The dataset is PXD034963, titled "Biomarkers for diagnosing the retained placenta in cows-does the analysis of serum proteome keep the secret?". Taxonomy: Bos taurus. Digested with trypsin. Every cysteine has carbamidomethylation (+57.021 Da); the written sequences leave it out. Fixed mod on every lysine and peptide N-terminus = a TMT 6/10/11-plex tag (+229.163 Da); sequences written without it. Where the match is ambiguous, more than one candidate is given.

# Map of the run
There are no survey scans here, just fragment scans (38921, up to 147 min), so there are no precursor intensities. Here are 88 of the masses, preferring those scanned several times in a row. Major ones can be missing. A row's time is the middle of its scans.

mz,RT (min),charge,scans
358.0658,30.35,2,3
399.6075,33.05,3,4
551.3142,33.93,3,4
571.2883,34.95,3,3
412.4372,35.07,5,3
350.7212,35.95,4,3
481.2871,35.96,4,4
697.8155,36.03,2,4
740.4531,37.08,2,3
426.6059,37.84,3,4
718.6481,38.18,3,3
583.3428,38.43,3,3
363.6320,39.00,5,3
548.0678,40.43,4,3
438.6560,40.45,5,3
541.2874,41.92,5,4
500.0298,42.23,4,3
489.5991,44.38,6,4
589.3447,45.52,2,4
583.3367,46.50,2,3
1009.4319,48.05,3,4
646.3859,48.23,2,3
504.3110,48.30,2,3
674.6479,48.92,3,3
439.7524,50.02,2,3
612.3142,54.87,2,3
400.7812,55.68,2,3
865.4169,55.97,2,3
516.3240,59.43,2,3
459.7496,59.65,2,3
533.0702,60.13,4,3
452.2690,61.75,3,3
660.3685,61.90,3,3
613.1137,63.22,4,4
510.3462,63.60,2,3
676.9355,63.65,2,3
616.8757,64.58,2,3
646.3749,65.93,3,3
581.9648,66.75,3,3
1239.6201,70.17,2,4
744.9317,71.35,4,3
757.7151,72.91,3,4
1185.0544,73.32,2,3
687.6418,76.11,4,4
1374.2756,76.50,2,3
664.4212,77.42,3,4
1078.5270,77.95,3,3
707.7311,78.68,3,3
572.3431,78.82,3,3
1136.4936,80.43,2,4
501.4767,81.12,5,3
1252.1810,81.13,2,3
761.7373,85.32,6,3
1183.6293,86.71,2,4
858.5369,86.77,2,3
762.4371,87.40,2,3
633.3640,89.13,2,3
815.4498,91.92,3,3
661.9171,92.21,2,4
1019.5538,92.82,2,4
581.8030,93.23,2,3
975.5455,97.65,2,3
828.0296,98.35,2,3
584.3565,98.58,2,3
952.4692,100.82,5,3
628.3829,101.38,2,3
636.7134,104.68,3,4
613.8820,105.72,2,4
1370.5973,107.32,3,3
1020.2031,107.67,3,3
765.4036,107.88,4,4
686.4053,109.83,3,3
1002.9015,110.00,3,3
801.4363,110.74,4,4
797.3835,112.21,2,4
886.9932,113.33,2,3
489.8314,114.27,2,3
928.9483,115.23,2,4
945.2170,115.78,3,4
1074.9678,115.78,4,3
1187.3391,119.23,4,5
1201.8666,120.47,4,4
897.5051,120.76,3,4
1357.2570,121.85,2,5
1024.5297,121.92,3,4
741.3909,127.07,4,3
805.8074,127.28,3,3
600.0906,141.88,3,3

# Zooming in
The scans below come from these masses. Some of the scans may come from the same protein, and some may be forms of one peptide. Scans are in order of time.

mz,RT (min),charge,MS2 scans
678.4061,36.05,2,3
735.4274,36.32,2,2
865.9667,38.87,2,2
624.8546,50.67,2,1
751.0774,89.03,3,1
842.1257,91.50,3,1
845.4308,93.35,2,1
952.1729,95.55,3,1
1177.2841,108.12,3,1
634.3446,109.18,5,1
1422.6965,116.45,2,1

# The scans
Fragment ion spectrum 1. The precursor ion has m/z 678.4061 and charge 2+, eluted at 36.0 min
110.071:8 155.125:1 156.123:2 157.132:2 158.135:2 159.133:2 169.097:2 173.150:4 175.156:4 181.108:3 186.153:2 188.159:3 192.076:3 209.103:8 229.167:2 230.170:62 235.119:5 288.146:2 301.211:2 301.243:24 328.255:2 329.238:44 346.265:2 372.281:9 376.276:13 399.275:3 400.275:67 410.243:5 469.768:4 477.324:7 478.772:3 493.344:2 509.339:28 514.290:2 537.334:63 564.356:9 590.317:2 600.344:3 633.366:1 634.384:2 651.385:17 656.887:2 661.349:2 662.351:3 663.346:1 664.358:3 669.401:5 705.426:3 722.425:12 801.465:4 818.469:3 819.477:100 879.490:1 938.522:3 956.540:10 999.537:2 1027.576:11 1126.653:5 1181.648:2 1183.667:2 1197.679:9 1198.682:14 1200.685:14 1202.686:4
Peak assignments: immonium H at 110.071 | internal PA at 169.097 | internal AH-CO at 181.108 | internal AH at 209.103 | intact tag at 230.170 | internal HP at 235.119 | a1 at 301.243 | b1 at 329.238 | a2 at 372.281 | y1 at 376.276 | b2 at 400.275 | y6++ at 410.243 | y7-H2O++ at 469.768 | y2 at 477.324 | y7++ at 478.772 | a3 at 509.339 | y8++ at 514.290 | b3 at 537.334 | y3 at 564.356 | b4 at 634.384 | y4 at 651.385 | precursor-H2O++ at 669.401 | b5 at 705.426 | y5 at 722.425 | y6-H2O at 801.465 | y6 at 819.477 | b7 at 879.490 | y7-H2O at 938.522 | y7 at 956.540 | y8 at 1027.576
What it could be:
1. VAHPASSTK - very high
Source protein: Ig-like domain-containing protein (A0A3Q1M3L6)

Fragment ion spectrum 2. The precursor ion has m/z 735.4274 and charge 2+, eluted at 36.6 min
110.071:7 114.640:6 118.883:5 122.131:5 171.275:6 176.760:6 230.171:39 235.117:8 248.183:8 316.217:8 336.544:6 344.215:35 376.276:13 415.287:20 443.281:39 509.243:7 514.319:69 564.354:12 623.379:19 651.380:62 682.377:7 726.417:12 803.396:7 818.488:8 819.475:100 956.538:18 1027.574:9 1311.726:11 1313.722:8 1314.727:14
Relative to scan 1, the neutral mass is about 114.04 Da heavier. Shared peaks include scan 1's y1, y3, y7 and y8. Moved by the same mass: that scan's b1 to 443.281 (b2 here), b2 to 514.319 (b3 here), b3 to 651.380 (b4 here), b5 to 819.475 (b6 here).
Peak assignments: immonium H at 110.071 | intact tag at 230.171 | internal HP at 235.117 | a1 at 316.217 | b1 at 344.215 | y1 at 376.276 | a2 at 415.287 | b2 at 443.281 | b3 at 514.319 | y3 at 564.354 | a4 at 623.379 | b4 at 651.380 | precursor-H2O++ at 726.417 | b6 at 819.475 | y7 at 956.538 | y8 at 1027.574
What it could be:
1. NVAHPASSTK - very high
Source protein: Ig-like domain-containing protein (A0A3Q1M3L6)

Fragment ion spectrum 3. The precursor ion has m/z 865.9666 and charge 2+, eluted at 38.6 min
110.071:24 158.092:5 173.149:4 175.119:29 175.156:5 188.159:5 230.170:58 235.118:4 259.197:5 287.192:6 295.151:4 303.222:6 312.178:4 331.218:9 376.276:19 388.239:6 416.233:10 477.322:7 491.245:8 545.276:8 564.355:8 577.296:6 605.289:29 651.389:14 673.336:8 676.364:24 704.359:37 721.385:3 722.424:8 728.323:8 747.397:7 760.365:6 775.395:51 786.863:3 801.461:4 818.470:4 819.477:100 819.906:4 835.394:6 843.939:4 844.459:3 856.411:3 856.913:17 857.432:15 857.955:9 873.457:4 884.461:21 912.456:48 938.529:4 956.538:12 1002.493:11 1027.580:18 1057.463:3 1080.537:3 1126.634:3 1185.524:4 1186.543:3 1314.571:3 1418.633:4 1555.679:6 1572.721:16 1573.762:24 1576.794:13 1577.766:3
Relative to scan 2, the neutral mass is about 261.08 Da heavier. The peaks in common include scan 2's y1, y3, y7 and y8. Moved by the same mass: scan 2's b1 to 605.289 (b3 here), b2 to 704.359 (b4 here), b3 to 775.395 (b5 here), b4 to 912.456 (b6 here), b6 to 1080.537 (b8 here).
Peak assignments: immonium H at 110.071 | intact tag at 230.170 | internal HP at 235.118 | a1 at 303.222 | b1 at 331.218 | y1 at 376.276 | y2 at 477.322 | b2 at 491.245 | y3 at 564.355 | a3 at 577.296 | b3 at 605.289 | y4 at 651.389 | a4 at 676.364 | b4 at 704.359 | y5 at 722.424 | a5 at 747.397 | b5 at 775.395 | y6-H2O at 801.461 | y6 at 819.477 | a6 at 884.461 | b6 at 912.456 | y7-H2O at 938.529 | y7 at 956.538 | y8 at 1027.580 | b8 at 1080.537 | y9 at 1126.634
What it could be:
1. TCNVAHPASSTK - very high
Source protein: Ig-like domain-containing protein (A0A3Q1M3L6)

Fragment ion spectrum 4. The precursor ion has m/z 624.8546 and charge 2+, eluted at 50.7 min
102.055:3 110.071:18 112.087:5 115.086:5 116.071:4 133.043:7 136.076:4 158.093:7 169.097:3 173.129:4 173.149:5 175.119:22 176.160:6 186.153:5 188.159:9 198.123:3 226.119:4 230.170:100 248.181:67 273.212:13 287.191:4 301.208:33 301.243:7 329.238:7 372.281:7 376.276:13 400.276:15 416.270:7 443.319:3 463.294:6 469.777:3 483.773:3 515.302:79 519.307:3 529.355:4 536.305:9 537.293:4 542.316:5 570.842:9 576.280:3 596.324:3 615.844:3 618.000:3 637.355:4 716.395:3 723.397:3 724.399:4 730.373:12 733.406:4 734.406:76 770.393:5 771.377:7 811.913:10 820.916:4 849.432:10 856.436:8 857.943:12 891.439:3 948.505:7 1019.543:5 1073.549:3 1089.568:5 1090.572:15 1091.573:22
Peak assignments: immonium C(cam) at 133.043 | intact tag at 230.170 | a1 at 273.212 | b1 at 301.208 | a2 at 372.281 | y1 at 376.276 | b2 at 400.276 | b3 at 515.302 | y2 at 536.305 | precursor-H2O++ at 615.844 | y3 at 637.355 | y4-H2O at 716.395 | y4 at 734.406 | y5 at 849.432 | y6 at 948.505
What it could be:
1. AVDPTCK - very high
Source protein: Ig-like domain-containing protein (A0A3Q1M3L6)

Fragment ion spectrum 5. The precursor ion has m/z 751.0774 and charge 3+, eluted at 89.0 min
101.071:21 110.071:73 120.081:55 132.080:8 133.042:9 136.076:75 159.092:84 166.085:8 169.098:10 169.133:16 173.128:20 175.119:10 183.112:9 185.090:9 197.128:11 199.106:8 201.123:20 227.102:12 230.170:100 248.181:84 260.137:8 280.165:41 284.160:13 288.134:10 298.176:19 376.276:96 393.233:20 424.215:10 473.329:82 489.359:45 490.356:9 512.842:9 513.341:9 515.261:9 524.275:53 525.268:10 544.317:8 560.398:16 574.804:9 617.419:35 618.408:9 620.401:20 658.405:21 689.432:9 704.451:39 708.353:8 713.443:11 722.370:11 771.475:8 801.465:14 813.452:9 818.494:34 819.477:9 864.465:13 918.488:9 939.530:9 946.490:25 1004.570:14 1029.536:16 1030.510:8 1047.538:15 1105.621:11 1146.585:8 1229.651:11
Peak assignments: immonium Y at 136.076 | immonium W at 159.092 | internal PV-CO at 169.133 | internal VT-CO at 173.128 | internal VT-H2O at 183.112 | internal PV at 197.128 | internal PE-CO at 199.106 | internal VT at 201.123 | internal PE at 227.102 | intact tag at 230.170 | internal PVT-H2O at 280.165 | internal TW at 288.134 | internal PVT at 298.176 | y1 at 376.276 | b1 at 393.233 | y2 at 489.359 | b2 at 524.275 | y3 at 560.398 | y4 at 617.419 | y5 at 704.451 | y6-NH3 at 801.465 | y6 at 818.494 | b6 at 946.490 | y7 at 1004.570 | b7-H2O at 1029.536 | b7 at 1047.538 | y8 at 1105.621 | b9-H2O at 1229.651
What it could be:
1. YMPEPVTVTWNSGALK - very high
Source protein: Ig-like domain-containing protein (A0A3Q1M3L6)

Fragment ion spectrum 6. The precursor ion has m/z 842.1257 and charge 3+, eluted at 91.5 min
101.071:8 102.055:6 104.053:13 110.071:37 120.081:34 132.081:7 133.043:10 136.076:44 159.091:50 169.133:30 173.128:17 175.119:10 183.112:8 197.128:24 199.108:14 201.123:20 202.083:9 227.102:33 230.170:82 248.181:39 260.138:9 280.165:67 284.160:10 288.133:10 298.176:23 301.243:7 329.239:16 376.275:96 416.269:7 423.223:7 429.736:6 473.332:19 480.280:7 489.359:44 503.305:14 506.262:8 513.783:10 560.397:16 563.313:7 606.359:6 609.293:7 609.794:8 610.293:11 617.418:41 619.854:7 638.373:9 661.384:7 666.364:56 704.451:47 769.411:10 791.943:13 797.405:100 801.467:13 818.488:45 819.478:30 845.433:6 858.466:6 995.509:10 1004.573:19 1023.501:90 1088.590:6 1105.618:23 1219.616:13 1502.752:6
Compared with scan 5, the neutral mass is about 273.14 Da heavier. The peaks in common include that scan's y1, y2, y3, y4, y5, y6, y7 and y8. Shifted by that mass: that scan's b1 to 666.364 (b4 here), b2 to 797.405 (b5 here), b6 to 1219.616 (b9 here).
Peak assignments: immonium E at 102.055 | immonium M at 104.053 | immonium Y at 136.076 | immonium W at 159.091 | internal PV-CO at 169.133 | internal VT-CO at 173.128 | internal VT-H2O at 183.112 | internal PV at 197.128 | internal PE-CO at 199.108 | internal VT at 201.123 | internal NS at 202.083 | internal PE at 227.102 | intact tag at 230.170 | internal TW-CO at 260.138 | internal PVT-H2O at 280.165 | internal TW at 288.133 | internal PVT at 298.176 | a1 at 301.243 | b1 at 329.239 | y1 at 376.275 | b2 at 416.269 | internal PEPV at 423.223 | y2 at 489.359 | b3 at 503.305 | y3 at 560.397 | y4 at 617.418 | a4 at 638.373 | b4 at 666.364 | y5 at 704.451 | a5 at 769.411 | b5 at 797.405 | y6-NH3 at 801.467 | y6 at 818.488 | a7 at 995.509 | y7 at 1004.573 | b7 at 1023.501 | y8-NH3 at 1088.590 | y8 at 1105.618 | b9 at 1219.616
What it could be:
1. VSSYMPEPVTVTWNSGALK - very high
Source protein: Ig-like domain-containing protein (A0A3Q1M3L6)

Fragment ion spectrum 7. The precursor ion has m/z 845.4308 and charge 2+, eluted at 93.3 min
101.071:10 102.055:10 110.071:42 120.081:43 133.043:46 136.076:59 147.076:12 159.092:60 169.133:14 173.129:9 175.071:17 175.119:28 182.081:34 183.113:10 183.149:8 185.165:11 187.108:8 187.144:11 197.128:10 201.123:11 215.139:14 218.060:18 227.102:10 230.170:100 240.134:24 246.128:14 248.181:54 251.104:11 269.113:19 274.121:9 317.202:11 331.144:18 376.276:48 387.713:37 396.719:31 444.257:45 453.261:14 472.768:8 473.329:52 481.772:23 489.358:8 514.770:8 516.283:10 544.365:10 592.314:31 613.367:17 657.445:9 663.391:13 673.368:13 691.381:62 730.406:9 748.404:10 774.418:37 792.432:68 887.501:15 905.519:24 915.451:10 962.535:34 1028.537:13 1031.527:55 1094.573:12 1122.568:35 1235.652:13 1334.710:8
Peak assignments: immonium C(cam) at 133.043 | immonium Y at 136.076 | y1 at 182.081 | intact tag at 230.170 | y2-H2O at 251.104 | y2 at 269.113 | b1 at 317.202 | internal LGC at 331.144 | b4 at 592.314 | a5 at 663.391 | b5-H2O at 673.368 | b5 at 691.381 | b6-H2O at 774.418 | b6 at 792.432 | b7-H2O at 887.501 | b7 at 905.519 | b8 at 962.535 | a9 at 1094.573 | b9 at 1122.568 | b10 at 1235.652 | b11 at 1334.710
What it could be:
1. SSSTVTLGCLVSSY - very high
Source protein: Ig-like domain-containing protein (A0A3Q1M3L6)

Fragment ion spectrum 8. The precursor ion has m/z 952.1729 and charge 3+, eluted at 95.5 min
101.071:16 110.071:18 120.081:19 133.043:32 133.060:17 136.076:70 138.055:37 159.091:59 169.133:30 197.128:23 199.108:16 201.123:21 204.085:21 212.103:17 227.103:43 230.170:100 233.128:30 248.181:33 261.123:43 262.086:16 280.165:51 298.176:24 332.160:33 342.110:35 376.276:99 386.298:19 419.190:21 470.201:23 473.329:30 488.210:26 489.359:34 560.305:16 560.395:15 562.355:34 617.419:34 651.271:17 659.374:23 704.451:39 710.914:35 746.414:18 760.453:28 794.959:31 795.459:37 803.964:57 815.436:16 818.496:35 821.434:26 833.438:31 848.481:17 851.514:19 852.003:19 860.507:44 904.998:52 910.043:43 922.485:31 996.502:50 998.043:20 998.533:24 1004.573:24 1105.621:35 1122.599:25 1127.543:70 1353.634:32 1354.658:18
Against scan 6, this peptide measures about 330.14 Da heavier. Shared peaks include scan 6's y1, y2, y3, y4, y5, y6, y7 and y8. Shifted by that mass: that scan's b1 to 659.374 (b4 here), b2 to 746.414 (b5 here), b3 to 833.438 (b6 here), b4 to 996.502 (b7 here), b5 to 1127.543 (b8 here).
Peak assignments: immonium C(cam) at 133.043 | immonium Y at 136.076 | immonium W at 159.091 | intact tag at 230.170 | internal PVT-H2O at 280.165 | internal PVT at 298.176 | y1 at 376.276 | y2 at 489.359 | b3 at 560.305 | y3 at 560.395 | y4 at 617.419 | b4 at 659.374 | y5 at 704.451 | b5 at 746.414 | b6-H2O at 815.436 | y6 at 818.496 | b6 at 833.438 | b7 at 996.502 | y7 at 1004.573 | y8 at 1105.621 | b8 at 1127.543 | b10 at 1353.634
What it could be:
1. GCLVSSYMPEPVTVTWNSGALK - very high
Source protein: Ig-like domain-containing protein (A0A3Q1M3L6)

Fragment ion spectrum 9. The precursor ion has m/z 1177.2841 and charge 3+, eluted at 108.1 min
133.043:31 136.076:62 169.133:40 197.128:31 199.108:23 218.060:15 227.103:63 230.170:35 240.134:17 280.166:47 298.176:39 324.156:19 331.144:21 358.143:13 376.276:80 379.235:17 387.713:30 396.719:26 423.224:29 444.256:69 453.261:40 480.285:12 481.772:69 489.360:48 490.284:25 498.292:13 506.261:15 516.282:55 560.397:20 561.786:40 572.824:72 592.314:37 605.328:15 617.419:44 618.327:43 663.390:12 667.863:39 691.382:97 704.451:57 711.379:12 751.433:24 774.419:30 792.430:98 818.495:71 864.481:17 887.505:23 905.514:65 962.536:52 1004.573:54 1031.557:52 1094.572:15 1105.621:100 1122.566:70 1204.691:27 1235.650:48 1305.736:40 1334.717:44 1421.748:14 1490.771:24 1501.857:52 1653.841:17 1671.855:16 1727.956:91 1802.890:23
Relative to scan 8, the neutral mass is about 675.33 Da heavier. Recurring here: that scan's y1, y2, y3, y4, y5, y6, y7 and y8. Shifted by that mass: that scan's b3 to 1235.650 (b10 here), b4 to 1334.717 (b11 here), b5 to 1421.748 (b12 here), b7 to 1671.855 (b14 here), b8 to 1802.890 (b15 here).
Peak assignments: immonium C(cam) at 133.043 | immonium Y at 136.076 | internal PV-CO at 169.133 | internal PV at 197.128 | internal PE-CO at 199.108 | internal GC at 218.060 | internal PE at 227.103 | intact tag at 230.170 | internal PVT-H2O at 280.166 | internal PVT at 298.176 | internal PEP at 324.156 | internal LGC at 331.144 | internal MPE at 358.143 | y1 at 376.276 | internal PEPV at 423.224 | y2 at 489.360 | internal PVTVT at 498.292 | y3 at 560.397 | b4 at 592.314 | y4 at 617.419 | a5 at 663.390 | b5 at 691.382 | y5 at 704.451 | y12++ at 751.433 | b6-H2O at 774.419 | b6 at 792.430 | y6 at 818.495 | y14++ at 864.481 | b7-H2O at 887.505 | b7 at 905.514 | b8 at 962.536 | y7 at 1004.573 | a9 at 1094.572 | y8 at 1105.621 | b9 at 1122.566 | y9 at 1204.691 | b10 at 1235.650 | y10 at 1305.736 | b11 at 1334.717 | b12 at 1421.748 | b13-H2O at 1490.771 | y12 at 1501.857 | b14-H2O at 1653.841 | b14 at 1671.855 | y14 at 1727.956 | b15 at 1802.890
What it could be:
1. SSSTVTLGCLVSSYMPEPVTVTWNSGALK - very high
Source protein: Ig-like domain-containing protein (A0A3Q1M3L6)

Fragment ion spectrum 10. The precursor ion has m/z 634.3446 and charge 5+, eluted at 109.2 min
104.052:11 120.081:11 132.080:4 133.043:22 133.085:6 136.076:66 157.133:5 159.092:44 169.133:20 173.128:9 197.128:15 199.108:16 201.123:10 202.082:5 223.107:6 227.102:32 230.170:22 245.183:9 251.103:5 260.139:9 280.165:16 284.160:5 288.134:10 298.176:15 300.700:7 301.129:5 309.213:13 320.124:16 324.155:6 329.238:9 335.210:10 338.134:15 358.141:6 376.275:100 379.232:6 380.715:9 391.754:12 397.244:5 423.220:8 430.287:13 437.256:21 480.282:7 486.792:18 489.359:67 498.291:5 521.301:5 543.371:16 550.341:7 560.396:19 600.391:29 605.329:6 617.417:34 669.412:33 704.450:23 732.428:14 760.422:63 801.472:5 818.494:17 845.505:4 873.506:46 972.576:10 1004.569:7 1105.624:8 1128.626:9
Compared with scan 8, this peptide measures about 313.19 Da heavier. Shared peaks include that scan's y1, y2, y3, y4, y5, y6, y7 and y8. Shifted by that mass: that scan's b3 to 873.506 (b6 here), b4 to 972.576 (b7 here).
Peak assignments: immonium M at 104.052 | immonium C(cam) at 133.043 | immonium Y at 136.076 | immonium W at 159.092 | internal PV-CO at 169.133 | internal VT-CO at 173.128 | internal PV at 197.128 | internal PE-CO at 199.108 | internal VT at 201.123 | internal NS at 202.082 | internal SY-CO at 223.107 | internal PE at 227.102 | intact tag at 230.170 | y2++ at 245.183 | internal SY at 251.103 | internal TW-CO at 260.139 | internal PVT-H2O at 280.165 | internal TW at 288.134 | internal PVT at 298.176 | y4-NH3++ at 300.700 | internal WN at 301.129 | y4++ at 309.213 | internal SSY-H2O at 320.124 | internal PEP at 324.155 | b1 at 329.238 | internal SSY at 338.134 | internal MPE at 358.141 | y1 at 376.275 | internal PVTV at 397.244 | internal PEPV at 423.220 | b2 at 430.287 | y2 at 489.359 | internal PVTVT at 498.291 | b3 at 543.371 | y3 at 560.396 | b4 at 600.391 | y4 at 617.417 | y5 at 704.450 | a5 at 732.428 | b5 at 760.422 | y6-NH3 at 801.472 | y6 at 818.494 | a6 at 845.505 | b6 at 873.506 | b7 at 972.576 | y7 at 1004.569 | y8 at 1105.624 | b9-H2O at 1128.626
What it could be:
1. VTLGCLVSSYMPEPVTVTWNSGALK - very high
Source protein: Ig-like domain-containing protein (A0A3Q1M3L6)

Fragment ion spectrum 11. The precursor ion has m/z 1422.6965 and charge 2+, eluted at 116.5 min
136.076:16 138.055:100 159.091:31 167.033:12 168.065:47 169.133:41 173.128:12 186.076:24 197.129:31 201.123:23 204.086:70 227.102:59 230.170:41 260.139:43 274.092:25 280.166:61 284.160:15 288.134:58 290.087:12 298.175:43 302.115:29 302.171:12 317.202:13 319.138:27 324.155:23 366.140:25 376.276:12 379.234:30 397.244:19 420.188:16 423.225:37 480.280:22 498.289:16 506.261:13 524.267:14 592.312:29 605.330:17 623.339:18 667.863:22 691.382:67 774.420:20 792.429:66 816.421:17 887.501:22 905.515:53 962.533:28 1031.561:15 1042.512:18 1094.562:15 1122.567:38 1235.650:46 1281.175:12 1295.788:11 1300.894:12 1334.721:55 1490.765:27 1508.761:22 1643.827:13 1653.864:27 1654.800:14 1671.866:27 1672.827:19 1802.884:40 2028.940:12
Relative to scan 9, the neutral mass is about 685.45 Da lighter. Recurring here: that scan's b6, b7, b8, b9, b10, b11, b14 and b15. Shifted by that mass: that scan's y12 to 816.421 (y7 here), y14 to 1042.512 (y9 here).
Peak assignments: immonium Y at 136.076 | immonium W at 159.091 | intact tag at 230.170 | internal PVT-H2O at 280.166 | internal TVT-H2O at 284.160 | internal PVT at 298.175 | y2-NH3 at 302.115 | internal TVT at 302.171 | b1 at 317.202 | y2 at 319.138 | internal PEP at 324.155 | internal PVTV at 397.244 | y3 at 420.188 | internal PEPV at 423.225 | internal PVTVT at 498.289 | internal PEPVT at 524.267 | b4 at 592.312 | internal PEPVTV at 623.339 | b5 at 691.382 | b6-H2O at 774.420 | b6 at 792.429 | y7 at 816.421 | b7-H2O at 887.501 | b7 at 905.515 | b8 at 962.533 | y9 at 1042.512 | b9 at 1122.567 | b10 at 1235.650 | b11 at 1334.721 | b13-H2O at 1490.765 | b13 at 1508.761 | b14 at 1671.866 | b15 at 1802.884
What it could be:
1. SSSTVTLGCLVSSYMPEPVTVTWN - very high
Source protein: Ig-like domain-containing protein (A0A3Q1M3L6)

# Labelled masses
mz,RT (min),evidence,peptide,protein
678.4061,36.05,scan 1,VAHPASSTK,Ig-like domain-containing protein (A0A3Q1M3L6)
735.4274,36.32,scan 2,NVAHPASSTK,Ig-like domain-containing protein (A0A3Q1M3L6)
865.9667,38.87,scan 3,TCNVAHPASSTK,Ig-like domain-containing protein (A0A3Q1M3L6)
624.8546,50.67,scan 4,AVDPTCK,Ig-like domain-containing protein (A0A3Q1M3L6)
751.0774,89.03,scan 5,YMPEPVTVTWNSGALK,Ig-like domain-containing protein (A0A3Q1M3L6)
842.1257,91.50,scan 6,VSSYMPEPVTVTWNSGALK,Ig-like domain-containing protein (A0A3Q1M3L6)
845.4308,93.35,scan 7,SSSTVTLGCLVSSY,Ig-like domain-containing protein (A0A3Q1M3L6)
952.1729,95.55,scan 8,GCLVSSYMPEPVTVTWNSGALK,Ig-like domain-containing protein (A0A3Q1M3L6)
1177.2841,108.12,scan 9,SSSTVTLGCLVSSYMPEPVTVTWNSGALK,Ig-like domain-containing protein (A0A3Q1M3L6)
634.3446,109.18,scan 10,VTLGCLVSSYMPEPVTVTWNSGALK,Ig-like domain-containing protein (A0A3Q1M3L6)
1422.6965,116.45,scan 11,SSSTVTLGCLVSSYMPEPVTVTWN,Ig-like domain-containing protein (A0A3Q1M3L6)

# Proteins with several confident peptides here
- Scans 1, 2, 3, 4, 5, 6, 7, 8, 9, 10 and 11: 11 peptides of Ig-like domain-containing protein (A0A3Q1M3L6). These scans cover residues 45-73, 107-118 and 122-128 of its 425 residues.